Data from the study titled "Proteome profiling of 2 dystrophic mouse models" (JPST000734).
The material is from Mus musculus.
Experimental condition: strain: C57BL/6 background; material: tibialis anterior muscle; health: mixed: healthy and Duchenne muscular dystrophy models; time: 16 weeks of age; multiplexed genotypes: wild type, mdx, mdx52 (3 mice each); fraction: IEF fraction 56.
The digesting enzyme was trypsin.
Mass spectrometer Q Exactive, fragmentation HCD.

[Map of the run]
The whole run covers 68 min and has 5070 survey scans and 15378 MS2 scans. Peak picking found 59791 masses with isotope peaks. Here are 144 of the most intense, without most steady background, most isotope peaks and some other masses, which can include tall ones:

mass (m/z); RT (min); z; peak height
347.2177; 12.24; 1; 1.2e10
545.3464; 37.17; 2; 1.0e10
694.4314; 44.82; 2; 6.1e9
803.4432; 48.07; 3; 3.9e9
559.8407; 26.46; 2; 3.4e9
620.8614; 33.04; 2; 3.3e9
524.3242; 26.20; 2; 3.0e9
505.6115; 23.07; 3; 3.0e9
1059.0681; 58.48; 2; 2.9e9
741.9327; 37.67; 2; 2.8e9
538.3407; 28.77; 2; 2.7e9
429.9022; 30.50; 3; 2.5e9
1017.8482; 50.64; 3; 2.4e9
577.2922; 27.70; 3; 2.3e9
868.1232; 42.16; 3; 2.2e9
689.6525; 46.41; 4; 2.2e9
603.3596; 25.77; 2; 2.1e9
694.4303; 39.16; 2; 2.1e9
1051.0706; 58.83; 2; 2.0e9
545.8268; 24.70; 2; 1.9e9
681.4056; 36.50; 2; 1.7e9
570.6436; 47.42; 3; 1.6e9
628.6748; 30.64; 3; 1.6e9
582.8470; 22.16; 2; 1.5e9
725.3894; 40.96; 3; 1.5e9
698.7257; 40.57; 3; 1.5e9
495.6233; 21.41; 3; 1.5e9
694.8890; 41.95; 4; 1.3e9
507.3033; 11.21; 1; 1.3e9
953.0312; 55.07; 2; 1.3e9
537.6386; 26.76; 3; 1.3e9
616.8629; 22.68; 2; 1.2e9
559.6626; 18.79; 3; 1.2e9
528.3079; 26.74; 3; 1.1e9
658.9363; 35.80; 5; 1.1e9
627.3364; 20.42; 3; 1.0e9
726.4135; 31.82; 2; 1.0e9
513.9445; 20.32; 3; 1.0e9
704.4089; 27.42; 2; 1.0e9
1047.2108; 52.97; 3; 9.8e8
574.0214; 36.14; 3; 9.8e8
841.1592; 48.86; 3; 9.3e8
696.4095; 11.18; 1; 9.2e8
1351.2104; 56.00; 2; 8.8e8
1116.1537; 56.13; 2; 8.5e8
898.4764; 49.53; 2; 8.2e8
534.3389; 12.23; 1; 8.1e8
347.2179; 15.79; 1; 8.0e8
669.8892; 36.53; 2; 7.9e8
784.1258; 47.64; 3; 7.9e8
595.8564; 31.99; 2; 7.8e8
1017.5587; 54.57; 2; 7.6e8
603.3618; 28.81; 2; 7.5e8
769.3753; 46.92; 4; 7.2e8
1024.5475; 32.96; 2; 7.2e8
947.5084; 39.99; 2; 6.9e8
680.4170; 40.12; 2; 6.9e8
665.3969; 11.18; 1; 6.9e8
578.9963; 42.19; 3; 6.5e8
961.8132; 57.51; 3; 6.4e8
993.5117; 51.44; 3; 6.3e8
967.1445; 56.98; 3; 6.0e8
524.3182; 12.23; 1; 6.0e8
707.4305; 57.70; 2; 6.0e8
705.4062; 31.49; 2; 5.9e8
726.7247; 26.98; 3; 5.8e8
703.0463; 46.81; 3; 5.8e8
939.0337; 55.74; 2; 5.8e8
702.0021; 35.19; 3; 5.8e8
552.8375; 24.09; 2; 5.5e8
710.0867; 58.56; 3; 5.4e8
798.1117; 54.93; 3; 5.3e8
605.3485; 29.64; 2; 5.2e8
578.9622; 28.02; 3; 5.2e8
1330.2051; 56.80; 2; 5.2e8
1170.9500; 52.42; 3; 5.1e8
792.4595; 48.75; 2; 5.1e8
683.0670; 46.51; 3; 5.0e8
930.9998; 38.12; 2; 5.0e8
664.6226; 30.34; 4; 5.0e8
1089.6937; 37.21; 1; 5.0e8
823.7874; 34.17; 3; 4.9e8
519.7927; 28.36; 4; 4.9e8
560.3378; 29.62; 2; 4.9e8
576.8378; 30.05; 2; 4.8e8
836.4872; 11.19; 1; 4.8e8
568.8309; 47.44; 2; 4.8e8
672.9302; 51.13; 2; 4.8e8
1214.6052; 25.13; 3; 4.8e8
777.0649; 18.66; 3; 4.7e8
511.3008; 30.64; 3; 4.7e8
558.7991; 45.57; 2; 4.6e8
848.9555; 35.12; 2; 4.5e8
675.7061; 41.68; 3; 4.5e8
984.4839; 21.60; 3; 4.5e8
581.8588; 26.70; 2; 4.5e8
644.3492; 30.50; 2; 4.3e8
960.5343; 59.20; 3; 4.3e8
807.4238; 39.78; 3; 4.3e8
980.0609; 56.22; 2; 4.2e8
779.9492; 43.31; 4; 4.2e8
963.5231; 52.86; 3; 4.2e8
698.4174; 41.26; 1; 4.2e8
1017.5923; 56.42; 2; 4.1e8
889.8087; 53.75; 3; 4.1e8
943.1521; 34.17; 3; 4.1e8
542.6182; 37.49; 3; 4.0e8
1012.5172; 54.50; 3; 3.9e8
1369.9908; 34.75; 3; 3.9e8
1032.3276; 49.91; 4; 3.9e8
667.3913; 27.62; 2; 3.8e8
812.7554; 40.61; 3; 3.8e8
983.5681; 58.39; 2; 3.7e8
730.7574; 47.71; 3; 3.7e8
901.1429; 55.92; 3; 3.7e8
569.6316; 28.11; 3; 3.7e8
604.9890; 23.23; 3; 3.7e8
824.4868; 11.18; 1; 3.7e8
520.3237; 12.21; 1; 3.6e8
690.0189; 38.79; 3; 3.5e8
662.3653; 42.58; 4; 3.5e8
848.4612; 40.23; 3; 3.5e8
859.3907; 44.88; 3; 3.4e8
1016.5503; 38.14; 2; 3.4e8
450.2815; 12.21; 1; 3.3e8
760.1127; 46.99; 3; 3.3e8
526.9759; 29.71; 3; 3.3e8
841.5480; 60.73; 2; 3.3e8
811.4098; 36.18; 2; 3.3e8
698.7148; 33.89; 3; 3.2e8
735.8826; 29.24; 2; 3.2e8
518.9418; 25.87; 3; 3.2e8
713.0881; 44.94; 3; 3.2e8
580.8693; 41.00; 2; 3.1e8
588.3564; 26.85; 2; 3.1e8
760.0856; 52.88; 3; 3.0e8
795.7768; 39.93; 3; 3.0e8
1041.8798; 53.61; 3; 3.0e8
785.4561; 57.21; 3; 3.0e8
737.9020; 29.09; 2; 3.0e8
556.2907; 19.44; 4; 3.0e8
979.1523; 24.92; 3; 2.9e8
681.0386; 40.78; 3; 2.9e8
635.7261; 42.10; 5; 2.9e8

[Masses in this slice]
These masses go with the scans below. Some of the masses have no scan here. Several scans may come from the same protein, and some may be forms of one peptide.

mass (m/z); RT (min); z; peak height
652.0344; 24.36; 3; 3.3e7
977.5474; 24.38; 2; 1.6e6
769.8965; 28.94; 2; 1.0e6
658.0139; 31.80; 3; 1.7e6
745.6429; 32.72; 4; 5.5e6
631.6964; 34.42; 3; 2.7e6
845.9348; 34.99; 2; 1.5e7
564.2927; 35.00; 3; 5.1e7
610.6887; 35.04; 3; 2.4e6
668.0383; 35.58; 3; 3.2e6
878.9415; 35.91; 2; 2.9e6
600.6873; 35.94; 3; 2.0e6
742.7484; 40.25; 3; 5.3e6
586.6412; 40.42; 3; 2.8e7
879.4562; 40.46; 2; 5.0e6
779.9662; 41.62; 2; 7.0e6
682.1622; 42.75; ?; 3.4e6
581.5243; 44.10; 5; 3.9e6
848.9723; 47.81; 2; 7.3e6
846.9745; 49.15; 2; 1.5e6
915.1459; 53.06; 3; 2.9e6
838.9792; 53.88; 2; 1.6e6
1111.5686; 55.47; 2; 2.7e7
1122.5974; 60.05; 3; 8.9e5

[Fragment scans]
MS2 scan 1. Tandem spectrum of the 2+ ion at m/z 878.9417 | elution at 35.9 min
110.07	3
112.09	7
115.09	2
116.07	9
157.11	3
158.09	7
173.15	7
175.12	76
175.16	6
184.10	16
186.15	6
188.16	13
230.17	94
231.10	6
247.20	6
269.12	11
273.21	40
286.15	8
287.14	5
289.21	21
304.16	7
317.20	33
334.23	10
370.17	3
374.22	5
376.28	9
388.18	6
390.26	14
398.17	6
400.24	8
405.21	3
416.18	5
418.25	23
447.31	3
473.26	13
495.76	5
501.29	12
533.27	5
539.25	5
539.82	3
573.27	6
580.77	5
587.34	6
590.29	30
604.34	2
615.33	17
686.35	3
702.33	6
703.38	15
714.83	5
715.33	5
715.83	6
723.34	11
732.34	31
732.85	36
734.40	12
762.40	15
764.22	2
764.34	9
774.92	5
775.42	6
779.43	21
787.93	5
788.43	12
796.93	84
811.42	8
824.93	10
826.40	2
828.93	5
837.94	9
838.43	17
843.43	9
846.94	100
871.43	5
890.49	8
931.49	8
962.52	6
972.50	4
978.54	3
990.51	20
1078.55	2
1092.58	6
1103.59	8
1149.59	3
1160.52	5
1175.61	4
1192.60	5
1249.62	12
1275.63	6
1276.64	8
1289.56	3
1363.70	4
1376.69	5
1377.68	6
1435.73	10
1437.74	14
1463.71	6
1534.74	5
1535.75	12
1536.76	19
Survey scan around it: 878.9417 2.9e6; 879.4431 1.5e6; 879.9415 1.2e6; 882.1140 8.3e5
Leading candidate: [+229.1629]-STM[+15.9949]NFK[+100.0160]IGGATER [0.90]
Explained peaks:
| m/z | ion |
|---|---|
| 112.09 | Imm-R-NH3 |
| 157.11 | y1-H2O |
| 158.09 | y1-NH3 |
| 175.12 | y1 |
| 230.17 | intact tag |
| 286.15 | y2-H2O |
| 287.14 | y2-NH3 |
| 289.21 | a1 |
| 304.16 | y2 |
| 317.20 | b1 |
| 388.18 | y3-NH3 |
| 390.26 | a2 |
| 400.24 | b2-H2O |
| 405.21 | y3 |
| 418.25 | b2 |
| 501.29 | b3-CH4SO |
| 533.27 | y5 |
| 573.27 | y6-NH3 |
| 590.29 | y6 |
| 615.33 | b4-CH4SO |
| 686.35 | y7-NH3 |
| 703.38 | y7 |
| 762.40 | b5-CH4SO |
| 826.40 | b5 |
| 846.94 | precursor-CH4SO²⁺ |
| 931.49 | y8 |
| 990.51 | b6-CH4SO |
| 1078.55 | y9 |
| 1103.59 | b7-CH4SO |
| 1192.60 | y10 |
| 1275.63 | y11-CH4SO |
| 1276.64 | y11-CH4SO iso1 |

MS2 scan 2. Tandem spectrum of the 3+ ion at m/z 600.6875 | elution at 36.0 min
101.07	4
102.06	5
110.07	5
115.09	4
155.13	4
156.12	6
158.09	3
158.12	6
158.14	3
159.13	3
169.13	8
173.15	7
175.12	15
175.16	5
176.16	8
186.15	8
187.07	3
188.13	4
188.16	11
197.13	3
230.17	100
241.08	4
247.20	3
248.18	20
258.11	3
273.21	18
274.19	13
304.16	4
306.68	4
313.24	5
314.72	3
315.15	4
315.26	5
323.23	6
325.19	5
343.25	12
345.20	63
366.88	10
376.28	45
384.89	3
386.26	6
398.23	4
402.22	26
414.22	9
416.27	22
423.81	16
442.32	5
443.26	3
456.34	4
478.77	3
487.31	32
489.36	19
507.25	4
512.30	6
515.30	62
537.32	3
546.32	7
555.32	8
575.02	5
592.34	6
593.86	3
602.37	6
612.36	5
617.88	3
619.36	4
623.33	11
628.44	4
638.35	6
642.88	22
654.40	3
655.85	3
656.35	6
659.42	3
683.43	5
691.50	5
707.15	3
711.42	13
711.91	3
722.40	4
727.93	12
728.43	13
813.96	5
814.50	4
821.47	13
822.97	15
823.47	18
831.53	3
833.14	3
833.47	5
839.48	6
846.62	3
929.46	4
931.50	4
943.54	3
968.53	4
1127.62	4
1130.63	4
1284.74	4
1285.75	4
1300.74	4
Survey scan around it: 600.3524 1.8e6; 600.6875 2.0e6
Leading candidate: [+229.1629]-N[+0.9840]GLPVQEGERLK[+229.1629] at M+1 [0.90]
Explained peaks:
| m/z | ion |
|---|---|
| 101.07 | Imm-Q |
| 102.06 | Imm-E |
| 230.17 | intact tag |
| 314.72 | y3-NH3²⁺ |
| 323.23 | y3²⁺ |
| 325.19 | internal-PVQ |
| 345.20 | b1 |
| 376.28 | y1 |
| 402.22 | b2 |
| 416.27 | y5²⁺ |
| 487.31 | a3 |
| 489.36 | y2 |
| 515.30 | b3 |
| 612.36 | b4 |
| 628.44 | y3-NH3 |
| 642.88 | y9²⁺ |
| 655.85 | b10²⁺ |
| 656.35 | b10²⁺ iso1 |
| 683.43 | a5 |
| 711.42 | b5 |
| 727.93 | y11²⁺ |
| 728.43 | y11²⁺ iso1 |
| 814.50 | y5-NH3 |
| 821.47 | b6-H2O |
| 831.53 | y5 |
| 839.48 | b6 |
| 943.54 | y6-NH3 |
| 968.53 | b7 |
| 1284.74 | y9 |
| 1285.75 | y9 iso1 |

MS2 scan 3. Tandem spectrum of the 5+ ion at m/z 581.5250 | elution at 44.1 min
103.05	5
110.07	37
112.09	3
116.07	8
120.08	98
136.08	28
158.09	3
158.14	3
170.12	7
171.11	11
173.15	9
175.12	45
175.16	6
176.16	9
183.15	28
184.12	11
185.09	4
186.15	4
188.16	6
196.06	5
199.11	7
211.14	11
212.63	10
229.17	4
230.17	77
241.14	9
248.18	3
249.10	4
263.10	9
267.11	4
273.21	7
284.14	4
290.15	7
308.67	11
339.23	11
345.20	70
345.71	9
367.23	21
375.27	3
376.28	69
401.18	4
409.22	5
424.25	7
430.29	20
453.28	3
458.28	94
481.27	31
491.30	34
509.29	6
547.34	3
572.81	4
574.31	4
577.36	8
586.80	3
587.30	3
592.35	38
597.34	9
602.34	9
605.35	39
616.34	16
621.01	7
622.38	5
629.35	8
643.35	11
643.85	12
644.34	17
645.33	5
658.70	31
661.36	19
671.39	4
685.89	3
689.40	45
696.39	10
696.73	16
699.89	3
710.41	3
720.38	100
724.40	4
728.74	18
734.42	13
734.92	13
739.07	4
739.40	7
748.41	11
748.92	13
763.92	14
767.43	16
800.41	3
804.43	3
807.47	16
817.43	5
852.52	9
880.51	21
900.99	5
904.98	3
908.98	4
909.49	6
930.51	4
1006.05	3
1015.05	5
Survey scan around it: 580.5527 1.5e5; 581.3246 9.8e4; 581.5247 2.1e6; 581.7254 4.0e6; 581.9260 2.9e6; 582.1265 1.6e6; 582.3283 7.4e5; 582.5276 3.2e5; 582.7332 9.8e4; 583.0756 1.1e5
Leading candidate: [+229.1629]-DLFDPIIQ[+0.9840]DRHGGYK[+229.1629]PTDK[+229.1629] [0.70] / [+229.1629]-DLFDPIIQDRHGGYK[+229.1629]PTDK[+229.1629] at M+1 [0.15]
The extra dalton could be deamidation or an isotope peak.
Explained peaks (first sequence):
| m/z | ion |
|---|---|
| 110.07 | Imm-H |
| 112.09 | Imm-R-NH3 |
| 120.08 | Imm-F |
| 136.08 | Imm-Y |
| 171.11 | internal-PT-CO |
| 183.15 | internal-PI-CO |
| 199.11 | internal-PT |
| 211.14 | internal-PI |
| 230.17 | intact tag |
| 263.10 | internal-FD |
| 345.20 | b1 |
| 376.28 | y1 |
| 401.18 | internal-Q[+0.9840]DR |
| 430.29 | a2 |
| 458.28 | b2 |
| 491.30 | y2 |
| 577.36 | a3 |
| 592.35 | y3 |
| 605.35 | b3 |
| 621.01 | y12³⁺ |
| 658.70 | y13³⁺ |
| 671.39 | y4-H2O |
| 689.40 | y4 |
| 696.39 | y14³⁺ |
| 696.73 | y14³⁺ iso1 |
| 720.38 | b4 |
| 724.40 | internal-PIIQ[+0.9840]DR |
| 728.74 | y15³⁺ |
| 739.07 | b15³⁺ |
| 739.40 | b15³⁺ iso1 |
| 817.43 | b5 |
| 930.51 | b6 |

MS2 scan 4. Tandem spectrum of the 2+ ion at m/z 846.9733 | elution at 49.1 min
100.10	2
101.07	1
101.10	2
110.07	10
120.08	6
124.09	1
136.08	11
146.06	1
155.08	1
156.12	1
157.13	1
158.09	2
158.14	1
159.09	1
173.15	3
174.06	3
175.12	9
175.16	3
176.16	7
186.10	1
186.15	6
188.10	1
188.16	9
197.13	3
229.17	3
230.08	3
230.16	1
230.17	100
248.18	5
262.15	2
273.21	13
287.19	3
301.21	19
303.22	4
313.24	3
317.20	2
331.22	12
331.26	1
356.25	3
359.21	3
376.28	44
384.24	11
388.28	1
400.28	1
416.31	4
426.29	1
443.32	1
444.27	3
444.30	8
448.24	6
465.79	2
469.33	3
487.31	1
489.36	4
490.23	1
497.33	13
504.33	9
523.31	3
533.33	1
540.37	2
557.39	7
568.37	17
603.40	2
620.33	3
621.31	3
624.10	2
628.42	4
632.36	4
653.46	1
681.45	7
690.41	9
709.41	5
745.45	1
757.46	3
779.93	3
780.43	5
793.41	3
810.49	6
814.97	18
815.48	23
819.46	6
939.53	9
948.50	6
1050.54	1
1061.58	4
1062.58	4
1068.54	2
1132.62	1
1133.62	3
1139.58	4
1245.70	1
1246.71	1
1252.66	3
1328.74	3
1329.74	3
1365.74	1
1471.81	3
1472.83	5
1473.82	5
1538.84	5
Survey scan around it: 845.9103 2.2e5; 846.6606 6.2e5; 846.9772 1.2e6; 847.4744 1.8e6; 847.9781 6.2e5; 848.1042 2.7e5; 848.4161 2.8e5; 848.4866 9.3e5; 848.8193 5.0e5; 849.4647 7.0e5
Leading candidate: [+229.1629]-AM[+15.9949]LAIEEWQK[+229.1629] [0.99]
Explained peaks:
| m/z | ion |
|---|---|
| 101.07 | Imm-Q |
| 159.09 | Imm-W |
| 230.17 | intact tag |
| 273.21 | a1 |
| 301.21 | b1 |
| 376.28 | y1 |
| 384.24 | b2-CH4SO |
| 448.24 | b2 |
| 487.31 | y2-NH3 |
| 497.33 | b3-CH4SO |
| 504.33 | y2 |
| 533.33 | a3 |
| 568.37 | b4-CH4SO |
| 632.36 | b4 |
| 681.45 | b5-CH4SO |
| 690.41 | y3 |
| 745.45 | b5 |
| 810.49 | b6-CH4SO |
| 814.97 | precursor-CH4SO²⁺ |
| 815.48 | precursor-CH4SO²⁺ iso1 |
| 819.46 | y4 |
| 939.53 | b7-CH4SO |
| 948.50 | y5 |
| 1061.58 | y6 |
| 1062.58 | y6 iso1 |
| 1132.62 | y7 |
| 1245.70 | y8 |
| 1246.71 | y8 iso1 |
| 1328.74 | y9-CH4SO |
| 1329.74 | y9-CH4SO iso1 |

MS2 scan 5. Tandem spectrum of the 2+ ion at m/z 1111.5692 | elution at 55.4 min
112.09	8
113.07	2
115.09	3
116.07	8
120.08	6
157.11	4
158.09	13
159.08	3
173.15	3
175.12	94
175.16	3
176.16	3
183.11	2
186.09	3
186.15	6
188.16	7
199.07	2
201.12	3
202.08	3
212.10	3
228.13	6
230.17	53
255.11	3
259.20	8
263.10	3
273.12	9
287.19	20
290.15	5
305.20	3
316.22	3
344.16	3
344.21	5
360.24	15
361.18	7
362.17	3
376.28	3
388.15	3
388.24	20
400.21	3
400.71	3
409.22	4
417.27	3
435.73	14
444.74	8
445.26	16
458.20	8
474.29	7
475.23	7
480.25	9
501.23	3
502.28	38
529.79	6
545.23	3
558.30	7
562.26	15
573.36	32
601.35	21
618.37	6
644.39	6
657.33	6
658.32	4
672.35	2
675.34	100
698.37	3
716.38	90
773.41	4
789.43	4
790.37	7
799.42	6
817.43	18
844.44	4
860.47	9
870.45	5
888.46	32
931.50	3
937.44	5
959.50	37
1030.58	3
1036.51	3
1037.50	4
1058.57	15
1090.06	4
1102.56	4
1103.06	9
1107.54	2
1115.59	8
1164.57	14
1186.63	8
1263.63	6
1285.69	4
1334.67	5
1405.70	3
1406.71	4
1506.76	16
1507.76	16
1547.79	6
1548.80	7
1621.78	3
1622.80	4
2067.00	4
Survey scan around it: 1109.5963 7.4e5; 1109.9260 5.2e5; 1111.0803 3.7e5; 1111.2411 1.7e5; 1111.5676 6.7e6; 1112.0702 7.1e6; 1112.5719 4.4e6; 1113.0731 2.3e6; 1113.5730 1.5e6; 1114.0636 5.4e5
Leading candidate: [+229.1629]-GTGGVDTAAVGAVFDISNADR [0.99]
Explained peaks:
| m/z | ion |
|---|---|
| 112.09 | Imm-R-NH3 |
| 120.08 | Imm-F |
| 157.11 | y1-H2O |
| 158.09 | y1-NH3 |
| 159.08 | internal-TG |
| 175.12 | y1 |
| 183.11 | internal-IS-H2O |
| 186.09 | internal-NA |
| 201.12 | internal-IS |
| 202.08 | internal-SN |
| 228.13 | internal-AVG |
| 230.17 | intact tag |
| 259.20 | a1 |
| 263.10 | internal-FD |
| 273.12 | y2-NH3 |
| 287.19 | b1 |
| 290.15 | y2 |
| 344.16 | y3-NH3 |
| 360.24 | a2 |
| 361.18 | y3 |
| 362.17 | internal-VFD |
| 388.15 | internal-SNAD |
| 388.24 | b2 |
| 417.27 | a3 |
| 445.26 | b3 |
| 458.20 | y4-NH3 |
| 474.29 | a4 |
| 475.23 | y4 |
| 502.28 | b4 |
| 545.23 | y5-NH3 |
| 562.26 | y5 |
| 573.36 | a5 |
| 601.35 | b5 |
| 657.33 | y6-H2O |
| 675.34 | y6 |
| 698.37 | b6-H2O |
| 716.38 | b6 |
| 789.43 | a7 |
| 790.37 | y7 |
| 799.42 | b7-H2O |
| 817.43 | b7 |
| 860.47 | a8 |
| 870.45 | b8-H2O |
| 888.46 | b8 |
| 931.50 | a9 |
| 937.44 | y8 |
| 959.50 | b9 |
| 1030.58 | a10 |
| 1036.51 | y9 |
| 1058.57 | b10 |
| 1102.56 | precursor-H2O²⁺ |
| 1103.06 | precursor-NH3²⁺ |
| 1107.54 | y10 |
| 1115.59 | b11 |
| 1164.57 | y11 |
| 1186.63 | b12 |
| 1263.63 | y12 |
| 1285.69 | b13 |
| 1334.67 | y13 |
| 1405.70 | y14 |
| 1406.71 | y14 iso1 |
| 1506.76 | y15 |
| 1507.76 | y15 iso1 |
| 1547.79 | b15 |
| 1548.80 | b15 iso1 |
| 1621.78 | y16 |

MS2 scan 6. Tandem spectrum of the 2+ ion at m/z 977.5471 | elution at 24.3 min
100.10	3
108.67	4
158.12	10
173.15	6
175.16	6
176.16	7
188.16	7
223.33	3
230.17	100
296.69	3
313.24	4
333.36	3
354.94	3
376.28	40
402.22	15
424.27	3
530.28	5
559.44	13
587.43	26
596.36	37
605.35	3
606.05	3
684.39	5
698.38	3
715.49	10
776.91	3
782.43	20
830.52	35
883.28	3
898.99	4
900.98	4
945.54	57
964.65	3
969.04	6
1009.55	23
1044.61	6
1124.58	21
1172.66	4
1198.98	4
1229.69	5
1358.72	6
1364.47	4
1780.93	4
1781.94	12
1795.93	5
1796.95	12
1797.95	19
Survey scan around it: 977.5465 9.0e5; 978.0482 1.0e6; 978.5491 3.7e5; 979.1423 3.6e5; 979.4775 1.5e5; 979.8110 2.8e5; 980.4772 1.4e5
Leading candidate: [+229.1629]-K[+229.1629]QDDVQGEGYK[+229.1629] [0.99]
Explained peaks:
| m/z | ion |
|---|---|
| 230.17 | intact tag |
| 376.28 | y1 |
| 559.44 | a1 |
| 587.43 | b1 |
| 596.36 | y3 |
| 715.49 | b2 |
| 782.43 | y5 |
| 830.52 | b3 |
| 945.54 | b4 |
| 969.04 | precursor-NH3²⁺ |
| 1009.55 | y7 |
| 1044.61 | b5 |
| 1124.58 | y8 |
| 1172.66 | b6 |
| 1229.69 | b7 |

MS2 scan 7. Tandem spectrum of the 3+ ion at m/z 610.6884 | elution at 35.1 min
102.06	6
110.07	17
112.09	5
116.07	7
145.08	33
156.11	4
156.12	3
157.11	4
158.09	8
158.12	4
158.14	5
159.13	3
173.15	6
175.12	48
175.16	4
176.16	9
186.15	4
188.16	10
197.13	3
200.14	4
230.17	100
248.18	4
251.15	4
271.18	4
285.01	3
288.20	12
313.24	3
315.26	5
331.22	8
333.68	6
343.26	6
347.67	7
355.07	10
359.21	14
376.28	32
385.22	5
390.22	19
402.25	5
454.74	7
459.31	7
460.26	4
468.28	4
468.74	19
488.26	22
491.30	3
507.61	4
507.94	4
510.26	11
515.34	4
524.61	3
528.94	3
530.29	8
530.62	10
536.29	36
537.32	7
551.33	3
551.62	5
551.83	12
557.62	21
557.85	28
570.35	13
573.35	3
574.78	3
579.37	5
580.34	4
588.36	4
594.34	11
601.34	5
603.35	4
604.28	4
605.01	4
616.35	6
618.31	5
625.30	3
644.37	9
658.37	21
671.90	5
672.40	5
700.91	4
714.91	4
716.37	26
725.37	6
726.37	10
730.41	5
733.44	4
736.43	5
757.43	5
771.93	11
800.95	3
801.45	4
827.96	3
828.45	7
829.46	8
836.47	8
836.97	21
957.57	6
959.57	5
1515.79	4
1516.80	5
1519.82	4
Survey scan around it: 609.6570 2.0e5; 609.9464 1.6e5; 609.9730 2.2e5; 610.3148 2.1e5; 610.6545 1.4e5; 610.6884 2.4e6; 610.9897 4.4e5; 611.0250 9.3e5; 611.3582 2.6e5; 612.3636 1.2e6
Leading candidate: [+229.1629]-EEIDK[+229.1629]NQINIR [0.99]
Explained peaks:
| m/z | ion |
|---|---|
| 102.06 | Imm-E |
| 112.09 | Imm-R-NH3 |
| 157.11 | y1-H2O |
| 158.09 | y1-NH3 |
| 175.12 | y1 |
| 230.17 | intact tag |
| 271.18 | y2-NH3 |
| 288.20 | y2 |
| 331.22 | a1 |
| 359.21 | b1 |
| 385.22 | y3-NH3 |
| 402.25 | y3 |
| 460.26 | a2 |
| 488.26 | b2 |
| 515.34 | y4 |
| 537.32 | b5²⁺ |
| 557.85 | y7²⁺ |
| 573.35 | a3 |
| 594.34 | b6²⁺ |
| 601.34 | b3 |
| 605.01 | precursor-NH3³⁺ |
| 658.37 | b7²⁺ |
| 671.90 | y9²⁺ |
| 672.40 | y9²⁺ iso1 |
| 714.91 | b8²⁺ |
| 716.37 | b4 |
| 736.43 | y10²⁺ |
| 757.43 | y6 |
| 771.93 | b9²⁺ |

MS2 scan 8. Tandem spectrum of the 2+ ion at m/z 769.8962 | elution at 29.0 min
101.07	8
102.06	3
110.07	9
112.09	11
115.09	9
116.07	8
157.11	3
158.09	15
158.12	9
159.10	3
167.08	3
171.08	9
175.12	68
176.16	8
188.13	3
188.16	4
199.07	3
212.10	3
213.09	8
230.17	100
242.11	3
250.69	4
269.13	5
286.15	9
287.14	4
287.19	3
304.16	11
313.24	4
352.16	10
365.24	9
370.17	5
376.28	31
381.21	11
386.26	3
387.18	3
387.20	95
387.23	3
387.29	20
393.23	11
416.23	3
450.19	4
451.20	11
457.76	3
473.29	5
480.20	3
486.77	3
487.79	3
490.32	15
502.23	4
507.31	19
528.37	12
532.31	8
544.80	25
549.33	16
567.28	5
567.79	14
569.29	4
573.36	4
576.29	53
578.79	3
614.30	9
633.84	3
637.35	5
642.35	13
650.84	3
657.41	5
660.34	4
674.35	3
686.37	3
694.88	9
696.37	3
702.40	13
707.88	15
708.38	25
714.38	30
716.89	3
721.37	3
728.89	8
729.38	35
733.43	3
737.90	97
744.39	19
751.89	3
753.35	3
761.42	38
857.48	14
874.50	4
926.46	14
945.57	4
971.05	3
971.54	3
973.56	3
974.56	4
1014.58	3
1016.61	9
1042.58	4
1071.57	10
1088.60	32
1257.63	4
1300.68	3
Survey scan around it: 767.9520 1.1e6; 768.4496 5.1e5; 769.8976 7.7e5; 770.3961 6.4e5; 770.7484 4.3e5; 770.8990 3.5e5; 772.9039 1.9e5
Leading candidate: [+229.1629]-YRPDLVDM[+15.9949]ER [0.99]
Explained peaks:
| m/z | ion |
|---|---|
| 102.06 | Imm-E |
| 112.09 | Imm-R-NH3 |
| 157.11 | y1-H2O |
| 158.09 | y1-NH3 |
| 175.12 | y1 |
| 230.17 | intact tag |
| 286.15 | y2-H2O |
| 287.14 | y2-NH3 |
| 304.16 | y2 |
| 365.24 | a1 |
| 387.20 | y3-CH4SO |
| 393.23 | b1 |
| 451.20 | y3 |
| 502.23 | y4-CH4SO |
| 532.31 | b2-NH3 |
| 544.80 | b7²⁺ |
| 549.33 | b2 |
| 714.38 | y6-CH4SO |
| 737.90 | precursor-CH4SO²⁺ |
| 744.39 | b4-NH3 |
| 761.42 | b4 |
| 857.48 | b5-NH3 |
| 874.50 | b5 |
| 926.46 | y8-CH4SO |
| 945.57 | a6 |
| 973.56 | b6 |
| 974.56 | b6 iso1 |
| 1071.57 | b7-NH3 |
| 1088.60 | b7 |
| 1300.68 | b9-CH4SO |

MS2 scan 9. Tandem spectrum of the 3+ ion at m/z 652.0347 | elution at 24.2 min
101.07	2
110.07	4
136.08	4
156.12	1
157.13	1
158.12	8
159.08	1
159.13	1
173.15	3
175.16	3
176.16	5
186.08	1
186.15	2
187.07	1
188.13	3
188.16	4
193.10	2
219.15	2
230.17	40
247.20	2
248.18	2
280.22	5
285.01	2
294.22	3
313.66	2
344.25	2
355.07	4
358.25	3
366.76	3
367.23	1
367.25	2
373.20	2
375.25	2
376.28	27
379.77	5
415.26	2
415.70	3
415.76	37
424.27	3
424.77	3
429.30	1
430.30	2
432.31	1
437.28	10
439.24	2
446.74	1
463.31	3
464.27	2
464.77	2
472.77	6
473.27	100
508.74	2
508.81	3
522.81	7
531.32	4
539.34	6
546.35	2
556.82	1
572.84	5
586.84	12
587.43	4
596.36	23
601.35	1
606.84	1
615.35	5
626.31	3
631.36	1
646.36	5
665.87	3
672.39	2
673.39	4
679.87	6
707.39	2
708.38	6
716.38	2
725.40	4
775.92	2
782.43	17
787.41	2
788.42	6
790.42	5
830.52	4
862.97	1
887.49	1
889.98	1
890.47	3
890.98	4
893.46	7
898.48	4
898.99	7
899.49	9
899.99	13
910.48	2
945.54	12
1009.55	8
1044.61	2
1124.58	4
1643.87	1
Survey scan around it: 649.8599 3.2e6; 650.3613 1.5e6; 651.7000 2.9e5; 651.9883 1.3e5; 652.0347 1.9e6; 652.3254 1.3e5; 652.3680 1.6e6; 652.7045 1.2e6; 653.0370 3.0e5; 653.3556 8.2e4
The same neutral mass as scan 6, at another charge and at about the same time. Recurring here: scan 6's b3, b4, b5, y1, y3, y5, y7 and y8.
Leading candidate: [+229.1629]-K[+229.1629]QDDVQGEGYK[+229.1629] [0.99]
Explained peaks:
| m/z | ion |
|---|---|
| 101.07 | Imm-Q |
| 136.08 | Imm-Y |
| 159.08 | internal-GE-CO |
| 187.07 | internal-GE |
| 230.17 | intact tag |
| 294.22 | b1²⁺ |
| 358.25 | b2²⁺ |
| 376.28 | y1 |
| 415.76 | b3²⁺ |
| 446.74 | y6-H2O²⁺ |
| 464.27 | b4-H2O²⁺ |
| 473.27 | b4²⁺ |
| 522.81 | b5²⁺ |
| 539.34 | y2 |
| 586.84 | b6²⁺ |
| 587.43 | b1 |
| 596.36 | y3 |
| 606.84 | b7-NH3²⁺ |
| 615.35 | b7²⁺ |
| 646.36 | precursor-NH3³⁺ |
| 679.87 | b8²⁺ |
| 707.39 | y4-H2O |
| 708.38 | b9²⁺ |
| 725.40 | y4 |
| 782.43 | y5 |
| 830.52 | b3 |
| 893.46 | y6-NH3 |
| 910.48 | y6 |
| 945.54 | b4 |
| 1009.55 | y7 |
| 1044.61 | b5 |
| 1124.58 | y8 |

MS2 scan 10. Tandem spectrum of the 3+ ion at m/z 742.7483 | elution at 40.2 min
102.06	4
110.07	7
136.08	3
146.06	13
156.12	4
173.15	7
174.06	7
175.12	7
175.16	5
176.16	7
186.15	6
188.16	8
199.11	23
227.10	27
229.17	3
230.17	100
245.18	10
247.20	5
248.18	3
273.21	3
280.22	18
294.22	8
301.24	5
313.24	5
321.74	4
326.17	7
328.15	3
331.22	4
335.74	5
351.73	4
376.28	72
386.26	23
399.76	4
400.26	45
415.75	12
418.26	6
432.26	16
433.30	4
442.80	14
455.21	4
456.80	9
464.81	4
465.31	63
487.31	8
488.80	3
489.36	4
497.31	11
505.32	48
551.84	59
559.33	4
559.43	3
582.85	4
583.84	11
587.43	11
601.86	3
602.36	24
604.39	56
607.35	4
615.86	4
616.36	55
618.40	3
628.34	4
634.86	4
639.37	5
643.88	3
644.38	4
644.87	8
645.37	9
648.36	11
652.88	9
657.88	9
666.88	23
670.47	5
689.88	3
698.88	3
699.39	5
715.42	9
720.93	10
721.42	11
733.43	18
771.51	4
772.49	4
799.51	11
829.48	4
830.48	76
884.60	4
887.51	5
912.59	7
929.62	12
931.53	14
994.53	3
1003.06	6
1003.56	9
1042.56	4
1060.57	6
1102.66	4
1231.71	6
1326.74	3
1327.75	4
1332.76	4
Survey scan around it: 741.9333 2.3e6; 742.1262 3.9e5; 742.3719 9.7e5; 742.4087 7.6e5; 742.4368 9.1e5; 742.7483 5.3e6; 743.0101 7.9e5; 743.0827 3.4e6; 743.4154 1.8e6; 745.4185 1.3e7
Leading candidate: [+229.1629]-K[+229.1629]M[+15.9949]EIW[+3.9949]ETPEVEK[+229.1629] [0.90]
Explained peaks:
| m/z | ion |
|---|---|
| 102.06 | Imm-E |
| 230.17 | intact tag |
| 294.22 | b1²⁺ |
| 326.17 | internal-PEV |
| 328.15 | internal-ETP |
| 376.28 | y1 |
| 415.75 | y5²⁺ |
| 432.26 | b3²⁺ |
| 455.21 | internal-PEVE |
| 487.31 | y2-H2O |
| 488.80 | b4²⁺ |
| 505.32 | y2 |
| 559.43 | a1 |
| 583.84 | b5²⁺ |
| 587.43 | b1 |
| 604.39 | y3 |
| 648.36 | b6²⁺ |
| 670.47 | b2-CH4SO |
| 689.88 | b7-H2O²⁺ |
| 698.88 | b7²⁺ |
| 699.39 | b7²⁺ iso1 |
| 715.42 | y4-H2O |
| 721.42 | precursor-CH4SO³⁺ |
| 733.43 | y4 |
| 799.51 | b3-CH4SO |
| 830.48 | y5 |
| 912.59 | b4-CH4SO |
| 931.53 | y6 |
| 1042.56 | y7-H2O |
| 1060.57 | y7 |
| 1102.66 | b5-CH4SO |
| 1231.71 | b6-CH4SO |
| 1332.76 | b7-CH4SO |

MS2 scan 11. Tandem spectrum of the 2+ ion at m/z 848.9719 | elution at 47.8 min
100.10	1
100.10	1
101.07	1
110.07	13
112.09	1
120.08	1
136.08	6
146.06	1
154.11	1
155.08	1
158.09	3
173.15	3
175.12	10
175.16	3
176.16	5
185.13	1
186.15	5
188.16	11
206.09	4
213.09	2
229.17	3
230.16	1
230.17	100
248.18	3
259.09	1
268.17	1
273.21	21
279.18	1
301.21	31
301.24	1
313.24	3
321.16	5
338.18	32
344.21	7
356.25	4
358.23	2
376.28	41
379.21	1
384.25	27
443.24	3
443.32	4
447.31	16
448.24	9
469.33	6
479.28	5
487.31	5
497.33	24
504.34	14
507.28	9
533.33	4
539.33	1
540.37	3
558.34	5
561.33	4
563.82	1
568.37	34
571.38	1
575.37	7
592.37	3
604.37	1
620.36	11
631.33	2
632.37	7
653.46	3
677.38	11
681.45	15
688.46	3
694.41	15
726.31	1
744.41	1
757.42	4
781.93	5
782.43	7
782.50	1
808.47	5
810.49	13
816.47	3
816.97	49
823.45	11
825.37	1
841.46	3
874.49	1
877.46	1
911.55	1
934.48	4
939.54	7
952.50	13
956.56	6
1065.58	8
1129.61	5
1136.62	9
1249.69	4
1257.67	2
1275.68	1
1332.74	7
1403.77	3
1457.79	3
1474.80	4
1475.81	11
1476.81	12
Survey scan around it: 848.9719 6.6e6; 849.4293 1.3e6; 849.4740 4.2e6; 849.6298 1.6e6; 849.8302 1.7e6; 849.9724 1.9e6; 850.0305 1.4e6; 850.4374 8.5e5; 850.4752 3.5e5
Against scan 4, this peptide measures about 4.00 Da heavier. Recurring here: scan 4's b1, b2, b4, y1 and y2. Moved by the same mass: scan 4's y3 to 694.41, y4 to 823.45, y5 to 952.50, y6 to 1065.58, y7 to 1136.62.
Leading candidate: [+229.1629]-AM[+15.9949]LAIEEW[+3.9949]QK[+229.1629] [0.90]
Explained peaks:
| m/z | ion |
|---|---|
| 101.07 | Imm-Q |
| 230.17 | intact tag |
| 273.21 | a1 |
| 301.21 | b1 |
| 376.28 | y1 |
| 384.25 | b2-CH4SO |
| 448.24 | b2 |
| 487.31 | y2-NH3 |
| 497.33 | b3-CH4SO |
| 504.34 | y2 |
| 533.33 | a3 |
| 561.33 | b3 |
| 568.37 | b4-CH4SO |
| 604.37 | a4 |
| 632.37 | b4 |
| 677.38 | y3-NH3 |
| 681.45 | b5-CH4SO |
| 694.41 | y3 |
| 810.49 | b6-CH4SO |
| 816.97 | precursor-CH4SO²⁺ |
| 823.45 | y4 |
| 874.49 | b6 |
| 934.48 | y5-H2O |
| 939.54 | b7-CH4SO |
| 952.50 | y5 |
| 1065.58 | y6 |
| 1129.61 | b8-CH4SO |
| 1136.62 | y7 |
| 1249.69 | y8 |
| 1257.67 | b9-CH4SO |
| 1332.74 | y9-CH4SO |

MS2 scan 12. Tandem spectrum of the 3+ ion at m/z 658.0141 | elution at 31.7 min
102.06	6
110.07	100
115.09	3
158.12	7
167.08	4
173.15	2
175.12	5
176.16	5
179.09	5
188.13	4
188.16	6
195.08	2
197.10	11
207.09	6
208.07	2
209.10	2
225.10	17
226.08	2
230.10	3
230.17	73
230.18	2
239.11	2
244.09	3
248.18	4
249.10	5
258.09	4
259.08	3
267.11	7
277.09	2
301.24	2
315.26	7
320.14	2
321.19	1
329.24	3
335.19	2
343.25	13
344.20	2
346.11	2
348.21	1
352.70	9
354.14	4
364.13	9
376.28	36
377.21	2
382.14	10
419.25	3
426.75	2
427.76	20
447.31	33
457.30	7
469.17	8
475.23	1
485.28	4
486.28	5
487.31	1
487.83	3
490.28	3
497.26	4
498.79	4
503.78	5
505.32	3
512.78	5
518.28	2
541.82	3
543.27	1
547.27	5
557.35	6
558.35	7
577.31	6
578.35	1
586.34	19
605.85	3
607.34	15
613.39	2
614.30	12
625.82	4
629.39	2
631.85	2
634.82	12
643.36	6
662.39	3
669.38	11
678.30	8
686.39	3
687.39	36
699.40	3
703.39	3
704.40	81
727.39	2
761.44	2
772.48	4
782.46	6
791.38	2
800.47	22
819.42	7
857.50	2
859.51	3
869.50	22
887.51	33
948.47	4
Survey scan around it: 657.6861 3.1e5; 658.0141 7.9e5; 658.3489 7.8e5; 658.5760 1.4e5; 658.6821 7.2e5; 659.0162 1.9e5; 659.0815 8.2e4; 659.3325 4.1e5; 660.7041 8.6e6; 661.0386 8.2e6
Leading candidate: [+229.1629]-INETISHEDPC[+57.0215]AK[+229.1629] [0.99]
Explained peaks:
| m/z | ion |
|---|---|
| 102.06 | Imm-E |
| 110.07 | Imm-H |
| 197.10 | internal-SH-CO |
| 207.09 | internal-SH-H2O |
| 225.10 | internal-SH |
| 226.08 | internal-NE-H2O |
| 230.10 | internal-PC[+57.0215]-CO |
| 230.17 | intact tag |
| 239.11 | internal-HE-CO |
| 244.09 | internal-NE |
| 249.10 | internal-HE-H2O |
| 258.09 | internal-PC[+57.0215] |
| 267.11 | internal-HE |
| 315.26 | a1 |
| 343.25 | b1 |
| 352.70 | y4²⁺ |
| 354.14 | internal-SHE |
| 364.13 | internal-HED-H2O |
| 376.28 | y1 |
| 382.14 | internal-HED |
| 447.31 | y2 |
| 457.30 | b2 |
| 469.17 | internal-SHED |
| 503.78 | b7-H2O²⁺ |
| 512.78 | b7²⁺ |
| 543.27 | y7²⁺ |
| 558.35 | a3 |
| 577.31 | b8²⁺ |
| 586.34 | b3 |
| 607.34 | y3 |
| 625.82 | b9-H2O²⁺ |
| 634.82 | b9²⁺ |
| 669.38 | b4-H2O |
| 686.39 | y4-H2O |
| 687.39 | b4 |
| 704.40 | y4 |
| 772.48 | a5 |
| 782.46 | b5-H2O |
| 800.47 | b5 |
| 819.42 | y5 |
| 859.51 | a6 |
| 869.50 | b6-H2O |
| 887.51 | b6 |
| 948.47 | y6 |

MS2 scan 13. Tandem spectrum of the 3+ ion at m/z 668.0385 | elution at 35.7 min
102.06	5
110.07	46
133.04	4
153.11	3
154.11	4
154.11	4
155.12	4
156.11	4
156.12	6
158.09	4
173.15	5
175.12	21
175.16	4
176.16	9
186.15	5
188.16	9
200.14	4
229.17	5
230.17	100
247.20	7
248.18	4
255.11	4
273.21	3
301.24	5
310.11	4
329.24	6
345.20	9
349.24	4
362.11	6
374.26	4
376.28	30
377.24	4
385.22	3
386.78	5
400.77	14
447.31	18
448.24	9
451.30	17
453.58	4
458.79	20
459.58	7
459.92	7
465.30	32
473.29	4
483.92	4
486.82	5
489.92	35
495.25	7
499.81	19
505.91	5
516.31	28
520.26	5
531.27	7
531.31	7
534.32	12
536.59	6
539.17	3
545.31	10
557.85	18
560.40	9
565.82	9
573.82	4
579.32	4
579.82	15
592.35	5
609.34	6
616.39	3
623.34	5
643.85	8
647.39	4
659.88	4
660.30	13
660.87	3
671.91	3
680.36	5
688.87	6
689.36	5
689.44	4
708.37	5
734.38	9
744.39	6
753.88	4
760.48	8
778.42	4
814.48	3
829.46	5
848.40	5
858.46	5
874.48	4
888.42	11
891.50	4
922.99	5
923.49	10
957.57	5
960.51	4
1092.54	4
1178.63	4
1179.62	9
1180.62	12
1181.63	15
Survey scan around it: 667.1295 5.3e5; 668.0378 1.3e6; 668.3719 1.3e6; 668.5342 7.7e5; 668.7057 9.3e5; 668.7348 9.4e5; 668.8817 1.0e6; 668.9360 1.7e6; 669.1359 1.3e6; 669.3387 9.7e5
Compared with scan 7, this peptide measures about 172.05 Da heavier. The peaks in common include scan 7's y1, y7²⁺ and y9²⁺. Shifted by that mass, divided by the ion's charge: scan 7's b1 to 531.27 (b3 here), b2 to 660.30 (b4 here), b4 to 888.42 (b6 here), b5²⁺ to 623.34 (b7²⁺ here), b6²⁺ to 680.36 (b8²⁺ here).
Leading candidate: [+229.1629]-DGEEIDK[+229.1629]NQINIR [0.90]
Explained peaks:
| m/z | ion |
|---|---|
| 102.06 | Imm-E |
| 158.09 | y1-NH3 |
| 175.12 | y1 |
| 230.17 | intact tag |
| 345.20 | b1 |
| 385.22 | y3-NH3 |
| 531.27 | b3 |
| 557.85 | y7²⁺ |
| 623.34 | b7²⁺ |
| 660.30 | b4 |
| 671.91 | y9²⁺ |
| 680.36 | b8²⁺ |
| 744.39 | b9²⁺ |
| 829.46 | y12²⁺ |
| 888.42 | b6 |

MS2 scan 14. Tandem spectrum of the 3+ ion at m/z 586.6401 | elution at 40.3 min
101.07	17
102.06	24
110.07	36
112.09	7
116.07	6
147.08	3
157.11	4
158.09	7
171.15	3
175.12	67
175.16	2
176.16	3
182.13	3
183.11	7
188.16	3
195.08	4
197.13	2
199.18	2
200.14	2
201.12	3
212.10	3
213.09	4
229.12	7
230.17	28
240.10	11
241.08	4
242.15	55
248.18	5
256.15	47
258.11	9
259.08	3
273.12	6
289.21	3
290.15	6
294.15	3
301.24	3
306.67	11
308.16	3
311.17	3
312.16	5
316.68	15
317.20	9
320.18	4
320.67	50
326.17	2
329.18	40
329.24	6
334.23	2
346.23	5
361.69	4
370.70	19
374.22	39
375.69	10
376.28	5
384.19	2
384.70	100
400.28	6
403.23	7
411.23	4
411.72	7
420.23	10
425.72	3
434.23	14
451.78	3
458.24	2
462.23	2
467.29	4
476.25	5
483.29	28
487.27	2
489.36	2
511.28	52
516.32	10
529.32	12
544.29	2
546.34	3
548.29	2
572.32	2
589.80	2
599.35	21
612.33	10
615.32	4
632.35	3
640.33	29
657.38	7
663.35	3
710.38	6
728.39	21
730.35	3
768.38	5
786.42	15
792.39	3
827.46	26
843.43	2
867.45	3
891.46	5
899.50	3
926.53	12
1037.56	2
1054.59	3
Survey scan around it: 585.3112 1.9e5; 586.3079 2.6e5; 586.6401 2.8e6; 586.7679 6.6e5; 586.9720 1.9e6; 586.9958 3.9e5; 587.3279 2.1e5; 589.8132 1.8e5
Leading candidate: [+229.1629]-SGHEQVVEM[+15.9949]LLDR [0.99]
Explained peaks:
| m/z | ion |
|---|---|
| 101.07 | Imm-Q |
| 102.06 | Imm-E |
| 110.07 | Imm-H |
| 112.09 | Imm-R-NH3 |
| 157.11 | y1-H2O |
| 158.09 | y1-NH3 |
| 175.12 | y1 |
| 201.12 | internal-VE-CO |
| 229.12 | internal-VE |
| 230.17 | intact tag |
| 240.10 | internal-EQ-H2O |
| 256.15 | b3²⁺ |
| 258.11 | internal-EQ |
| 273.12 | y2-NH3 |
| 289.21 | a1 |
| 290.15 | y2 |
| 317.20 | b1 |
| 320.67 | b4²⁺ |
| 346.23 | a2 |
| 374.22 | b2 |
| 375.69 | b5-H2O²⁺ |
| 384.70 | b5²⁺ |
| 403.23 | y3 |
| 425.72 | b6-NH3²⁺ |
| 434.23 | b6²⁺ |
| 483.29 | a3 |
| 511.28 | b3 |
| 516.32 | y4 |
| 548.29 | b8²⁺ |
| 599.35 | y5-CH4SO |
| 612.33 | a4 |
| 615.32 | y10-H2O²⁺ |
| 640.33 | b4 |
| 663.35 | y5 |
| 728.39 | y6-CH4SO |
| 768.38 | b5 |
| 792.39 | y6 |
| 827.46 | y7-CH4SO |
| 867.45 | b6 |
| 891.46 | y7 |
| 926.53 | y8-CH4SO |
| 1054.59 | y9-CH4SO |

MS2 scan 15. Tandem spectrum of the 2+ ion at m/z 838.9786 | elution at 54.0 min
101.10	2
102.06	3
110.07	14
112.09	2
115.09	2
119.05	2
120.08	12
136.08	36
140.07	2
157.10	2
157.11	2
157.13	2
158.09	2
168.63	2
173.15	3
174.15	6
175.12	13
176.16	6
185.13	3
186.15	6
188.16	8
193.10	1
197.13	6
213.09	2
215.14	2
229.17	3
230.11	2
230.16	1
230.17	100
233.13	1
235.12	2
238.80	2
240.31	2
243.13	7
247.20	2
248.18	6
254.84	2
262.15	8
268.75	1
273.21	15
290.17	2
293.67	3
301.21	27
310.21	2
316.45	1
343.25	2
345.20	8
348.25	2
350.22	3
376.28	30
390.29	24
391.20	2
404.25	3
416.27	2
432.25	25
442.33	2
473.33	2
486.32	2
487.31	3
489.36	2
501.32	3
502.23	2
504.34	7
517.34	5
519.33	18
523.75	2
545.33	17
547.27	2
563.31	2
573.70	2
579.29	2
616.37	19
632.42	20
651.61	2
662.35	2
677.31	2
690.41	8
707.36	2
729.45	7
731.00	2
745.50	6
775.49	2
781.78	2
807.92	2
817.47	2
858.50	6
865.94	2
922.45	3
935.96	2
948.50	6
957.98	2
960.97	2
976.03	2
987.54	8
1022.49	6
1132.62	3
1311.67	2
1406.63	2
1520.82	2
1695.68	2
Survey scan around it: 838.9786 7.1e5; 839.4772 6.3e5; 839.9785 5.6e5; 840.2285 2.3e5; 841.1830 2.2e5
Compared with scan 4, this peptide measures about 15.99 Da lighter. Shared peaks include scan 4's b1, y1, y2, y3, y5 and y7. Moved by the same mass: that scan's b2 to 432.25, b4 to 616.37, b5 to 729.45.
Leading candidate: [+229.1629]-AMLAIEEWQK[+229.1629] [0.99]
Explained peaks:
| m/z | ion |
|---|---|
| 102.06 | Imm-E |
| 230.17 | intact tag |
| 273.21 | a1 |
| 301.21 | b1 |
| 376.28 | y1 |
| 404.25 | a2 |
| 432.25 | b2 |
| 486.32 | y2-H2O |
| 487.31 | y2-NH3 |
| 504.34 | y2 |
| 517.34 | a3 |
| 545.33 | b3 |
| 616.37 | b4 |
| 690.41 | y3 |
| 729.45 | b5 |
| 858.50 | b6 |
| 948.50 | y5 |
| 987.54 | b7 |
| 1132.62 | y7 |

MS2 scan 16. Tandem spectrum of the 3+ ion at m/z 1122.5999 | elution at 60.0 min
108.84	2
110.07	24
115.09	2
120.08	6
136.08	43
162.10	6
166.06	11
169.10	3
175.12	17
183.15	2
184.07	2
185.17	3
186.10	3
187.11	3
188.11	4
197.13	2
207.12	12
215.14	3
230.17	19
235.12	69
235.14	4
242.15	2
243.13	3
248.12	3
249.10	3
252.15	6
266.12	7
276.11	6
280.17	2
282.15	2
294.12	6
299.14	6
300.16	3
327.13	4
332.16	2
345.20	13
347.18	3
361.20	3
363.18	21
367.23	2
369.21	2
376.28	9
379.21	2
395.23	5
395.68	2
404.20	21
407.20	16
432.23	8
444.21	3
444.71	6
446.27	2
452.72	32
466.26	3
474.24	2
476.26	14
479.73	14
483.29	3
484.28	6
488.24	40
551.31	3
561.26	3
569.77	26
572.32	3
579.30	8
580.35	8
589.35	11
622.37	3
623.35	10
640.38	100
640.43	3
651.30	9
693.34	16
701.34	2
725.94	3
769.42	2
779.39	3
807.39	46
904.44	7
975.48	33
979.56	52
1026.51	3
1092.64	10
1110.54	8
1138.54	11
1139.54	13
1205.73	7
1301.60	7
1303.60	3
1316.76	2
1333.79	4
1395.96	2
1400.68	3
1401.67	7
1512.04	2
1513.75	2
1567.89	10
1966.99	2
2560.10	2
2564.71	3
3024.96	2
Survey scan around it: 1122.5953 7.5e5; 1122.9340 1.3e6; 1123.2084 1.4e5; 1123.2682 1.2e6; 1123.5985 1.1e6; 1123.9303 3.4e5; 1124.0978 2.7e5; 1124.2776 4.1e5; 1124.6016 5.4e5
Leading candidate: [+229.1629]-N[+0.9840]SFNNPAYYVLEGVPHQLLPLEPPSLAR [0.99]
Explained peaks:
| m/z | ion |
|---|---|
| 110.07 | Imm-H |
| 120.08 | Imm-F |
| 136.08 | Imm-Y |
| 169.10 | internal-PA |
| 175.12 | y1 |
| 197.13 | internal-VP |
| 207.12 | internal-PH-CO |
| 215.14 | internal-LE-CO |
| 230.17 | intact tag |
| 235.12 | internal-PH |
| 242.15 | internal-QL |
| 243.13 | internal-LE |
| 266.12 | internal-HQ |
| 282.15 | internal-PPS |
| 299.14 | internal-YY-CO |
| 300.16 | internal-LEG |
| 327.13 | internal-YY |
| 332.16 | internal-PAY |
| 345.20 | b1 |
| 363.18 | internal-PHQ |
| 369.21 | internal-PSLA |
| 379.21 | internal-HQL |
| 395.23 | internal-PPSL |
| 432.23 | b2 |
| 446.27 | y4 |
| 466.26 | internal-PPSLA |
| 476.26 | internal-PHQL |
| 551.31 | a3 |
| 579.30 | b3 |
| 589.35 | internal-PHQLL |
| 622.37 | y6-H2O |
| 623.35 | y6-NH3 |
| 640.38 | y6 |
| 693.34 | b4 |
| 769.42 | y7 |
| 779.39 | a5 |
| 807.39 | b5 |
| 904.44 | b6 |
| 975.48 | b7 |
| 979.56 | y9 |
| 1092.64 | y10 |
| 1110.54 | a8 |
| 1138.54 | b8 |
| 1139.54 | b8 iso1 |
| 1205.73 | y11 |
| 1301.60 | b9 |
| 1316.76 | y12-NH3 |
| 1333.79 | y12 |
| 1400.68 | b10 |
| 1513.75 | b11 |
| 1567.89 | y14 |

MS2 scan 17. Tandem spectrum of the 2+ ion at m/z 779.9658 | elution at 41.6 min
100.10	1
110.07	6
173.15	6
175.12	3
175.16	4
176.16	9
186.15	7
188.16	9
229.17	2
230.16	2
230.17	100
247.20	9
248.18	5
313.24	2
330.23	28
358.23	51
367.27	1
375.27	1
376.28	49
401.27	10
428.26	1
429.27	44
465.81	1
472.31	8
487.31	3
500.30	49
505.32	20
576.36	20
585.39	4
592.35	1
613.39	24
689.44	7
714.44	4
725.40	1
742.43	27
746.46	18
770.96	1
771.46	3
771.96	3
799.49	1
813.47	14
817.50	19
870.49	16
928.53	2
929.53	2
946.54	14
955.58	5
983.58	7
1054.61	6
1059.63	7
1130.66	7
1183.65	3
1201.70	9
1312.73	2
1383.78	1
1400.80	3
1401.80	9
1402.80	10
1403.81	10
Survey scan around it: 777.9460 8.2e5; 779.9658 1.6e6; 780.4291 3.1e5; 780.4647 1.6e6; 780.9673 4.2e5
Leading candidate: [+229.1629]-QAALEAGLAEK[+229.1629] [0.99]
Explained peaks:
| m/z | ion |
|---|---|
| 230.17 | intact tag |
| 330.23 | a1 |
| 358.23 | b1 |
| 376.28 | y1 |
| 401.27 | a2 |
| 429.27 | b2 |
| 472.31 | a3 |
| 487.31 | y2-H2O |
| 500.30 | b3 |
| 505.32 | y2 |
| 576.36 | y3 |
| 585.39 | a4 |
| 592.35 | y10-H2O²⁺ |
| 613.39 | b4 |
| 689.44 | y4 |
| 714.44 | a5 |
| 725.40 | b5-NH3 |
| 742.43 | b5 |
| 746.46 | y5 |
| 770.96 | precursor-H2O²⁺ |
| 799.49 | y6-H2O |
| 813.47 | b6 |
| 817.50 | y6 |
| 870.49 | b7 |
| 928.53 | y7-H2O |
| 929.53 | y7-H2O iso1 |
| 946.54 | y7 |
| 955.58 | a8 |
| 983.58 | b8 |
| 1054.61 | b9 |
| 1059.63 | y8 |
| 1130.66 | y9 |
| 1183.65 | b10 |
| 1201.70 | y10 |

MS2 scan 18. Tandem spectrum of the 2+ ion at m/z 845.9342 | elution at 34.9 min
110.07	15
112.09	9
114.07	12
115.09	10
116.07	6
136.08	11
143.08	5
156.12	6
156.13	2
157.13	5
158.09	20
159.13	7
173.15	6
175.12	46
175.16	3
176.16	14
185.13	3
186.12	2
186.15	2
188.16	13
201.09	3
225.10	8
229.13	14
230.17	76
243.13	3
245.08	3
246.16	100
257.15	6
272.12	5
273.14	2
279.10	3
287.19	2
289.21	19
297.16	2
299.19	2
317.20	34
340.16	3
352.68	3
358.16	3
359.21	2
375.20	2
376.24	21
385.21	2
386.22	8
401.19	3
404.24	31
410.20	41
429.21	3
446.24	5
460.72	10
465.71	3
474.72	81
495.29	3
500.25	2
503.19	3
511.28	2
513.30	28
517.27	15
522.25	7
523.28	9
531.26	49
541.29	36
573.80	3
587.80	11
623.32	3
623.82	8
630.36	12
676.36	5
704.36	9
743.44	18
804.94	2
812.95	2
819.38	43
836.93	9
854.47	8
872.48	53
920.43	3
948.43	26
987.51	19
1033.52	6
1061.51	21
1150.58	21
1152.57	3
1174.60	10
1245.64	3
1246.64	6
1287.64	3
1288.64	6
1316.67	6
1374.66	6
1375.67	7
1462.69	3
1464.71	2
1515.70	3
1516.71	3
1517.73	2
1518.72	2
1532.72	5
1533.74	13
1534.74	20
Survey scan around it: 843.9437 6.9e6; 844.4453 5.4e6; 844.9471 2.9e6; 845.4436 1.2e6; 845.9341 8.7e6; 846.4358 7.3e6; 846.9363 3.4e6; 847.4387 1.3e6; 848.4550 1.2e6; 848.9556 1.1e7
Leading candidate: [+229.1629]-SSHYDELLAAEAR [0.99]
Explained peaks:
| m/z | ion |
|---|---|
| 110.07 | Imm-H |
| 112.09 | Imm-R-NH3 |
| 115.09 | internal-AA-CO |
| 136.08 | Imm-Y |
| 143.08 | internal-AA |
| 157.13 | internal-LA-CO |
| 158.09 | y1-NH3 |
| 175.12 | y1 |
| 185.13 | internal-LA |
| 201.09 | internal-AE |
| 225.10 | internal-SH |
| 229.13 | y2-NH3 |
| 230.17 | intact tag |
| 243.13 | internal-EL |
| 245.08 | internal-DE |
| 246.16 | y2 |
| 272.12 | internal-AAE |
| 279.10 | internal-YD |
| 289.21 | a1 |
| 317.20 | b1 |
| 358.16 | internal-DEL |
| 375.20 | y3 |
| 376.24 | a2 |
| 385.21 | internal-LAAE |
| 386.22 | b2-H2O |
| 404.24 | b2 |
| 429.21 | y4-NH3 |
| 446.24 | y4 |
| 465.71 | b6-H2O²⁺ |
| 474.72 | b6²⁺ |
| 500.25 | y5-NH3 |
| 503.19 | internal-SHYD |
| 513.30 | a3 |
| 522.25 | b7-H2O²⁺ |
| 523.28 | b3-H2O |
| 531.26 | b7²⁺ |
| 541.29 | b3 |
| 587.80 | b8²⁺ |
| 623.32 | b9²⁺ |
| 630.36 | y6 |
| 676.36 | a4 |
| 704.36 | b4 |
| 743.44 | y7 |
| 819.38 | b5 |
| 836.93 | precursor-H2O²⁺ |
| 854.47 | y8-H2O |
| 872.48 | y8 |
| 920.43 | a6 |
| 948.43 | b6 |
| 987.51 | y9 |
| 1033.52 | a7 |
| 1061.51 | b7 |
| 1150.58 | y10 |
| 1174.60 | b8 |
| 1245.64 | b9 |
| 1287.64 | y11 |
| 1316.67 | b10 |
| 1374.66 | y12 |
| 1375.67 | y12 iso1 |

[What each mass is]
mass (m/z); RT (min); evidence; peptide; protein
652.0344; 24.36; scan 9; [+229.1629]-K[+229.1629]QDDVQGEGYK[+229.1629]; Ank3
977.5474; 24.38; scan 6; [+229.1629]-K[+229.1629]QDDVQGEGYK[+229.1629]; Ank3
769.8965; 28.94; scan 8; [+229.1629]-YRPDLVDM[+15.9949]ER; Macf1
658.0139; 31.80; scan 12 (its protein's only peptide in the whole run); [+229.1629]-INETISHEDPC[+57.0215]AK[+229.1629]; Ranbp6 (rests on one peptide)
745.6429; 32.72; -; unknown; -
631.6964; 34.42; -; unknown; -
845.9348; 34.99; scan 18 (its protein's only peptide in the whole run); [+229.1629]-SSHYDELLAAEAR; Snd1 (rests on one peptide)
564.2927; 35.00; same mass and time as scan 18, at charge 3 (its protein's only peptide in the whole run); [+229.1629]-SSHYDELLAAEAR; Snd1 (rests on one peptide)
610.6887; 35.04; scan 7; [+229.1629]-EEIDK[+229.1629]NQINIR; Mybpc1
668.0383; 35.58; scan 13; [+229.1629]-DGEEIDK[+229.1629]NQINIR; Mybpc1
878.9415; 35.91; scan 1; [+229.1629]-STM[+15.9949]NFK[+100.0160]IGGATER; Fh
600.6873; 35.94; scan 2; [+229.1629]-N[+0.9840]GLPVQEGERLK[+229.1629] at M+1; Mybpc1
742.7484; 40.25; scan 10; [+229.1629]-K[+229.1629]M[+15.9949]EIW[+3.9949]ETPEVEK[+229.1629]; Ehbp1l1
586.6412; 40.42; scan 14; [+229.1629]-SGHEQVVEM[+15.9949]LLDR; Ank3
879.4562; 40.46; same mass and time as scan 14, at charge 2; [+229.1629]-SGHEQVVEM[+15.9949]LLDR; Ank3
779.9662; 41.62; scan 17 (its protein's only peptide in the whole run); [+229.1629]-QAALEAGLAEK[+229.1629]; Vars2 (rests on one peptide)
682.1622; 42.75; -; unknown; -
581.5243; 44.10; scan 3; [+229.1629]-DLFDPIIQ[+0.9840]DRHGGYK[+229.1629]PTDK[+229.1629] (uncertain); Ckm
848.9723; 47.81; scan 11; [+229.1629]-AM[+15.9949]LAIEEW[+3.9949]QK[+229.1629]; Ehbp1l1
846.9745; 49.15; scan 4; [+229.1629]-AM[+15.9949]LAIEEWQK[+229.1629]; Ehbp1l1
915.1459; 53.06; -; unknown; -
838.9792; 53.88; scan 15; [+229.1629]-AMLAIEEWQK[+229.1629]; Ehbp1l1
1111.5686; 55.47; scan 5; [+229.1629]-GTGGVDTAAVGAVFDISNADR; Ckm
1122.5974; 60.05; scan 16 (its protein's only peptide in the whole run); [+229.1629]-N[+0.9840]SFNNPAYYVLEGVPHQLLPLEPPSLAR; Inppl1 (rests on one peptide)

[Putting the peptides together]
- Scans 2, 7 and 13: 3 peptides of Myosin-binding protein C, slow-type (Mybpc1, Q6P6L5). These scans cover residues 468-479 and 859-871 of its 1124 residues.
- Scans 3 and 5: 2 peptides of Creatine kinase M-type (Ckm, P07310). These scans cover residues 87-105 and 321-341 of its 381 residues.
- Scans 4, 10, 11 and 15: 2 peptides of EH domain-binding protein 1-like protein 1 (Ehbp1l1, Q99MS7). These scans cover residues 954-965 and 1640-1649 of its 1716 residues.
- Scans 6, 9 and 14: 2 peptides of Ankyrin 3, epithelial (Ank3, S4R2S8). These scans cover residues 294-306 and 1960-1970 of its 1985 residues.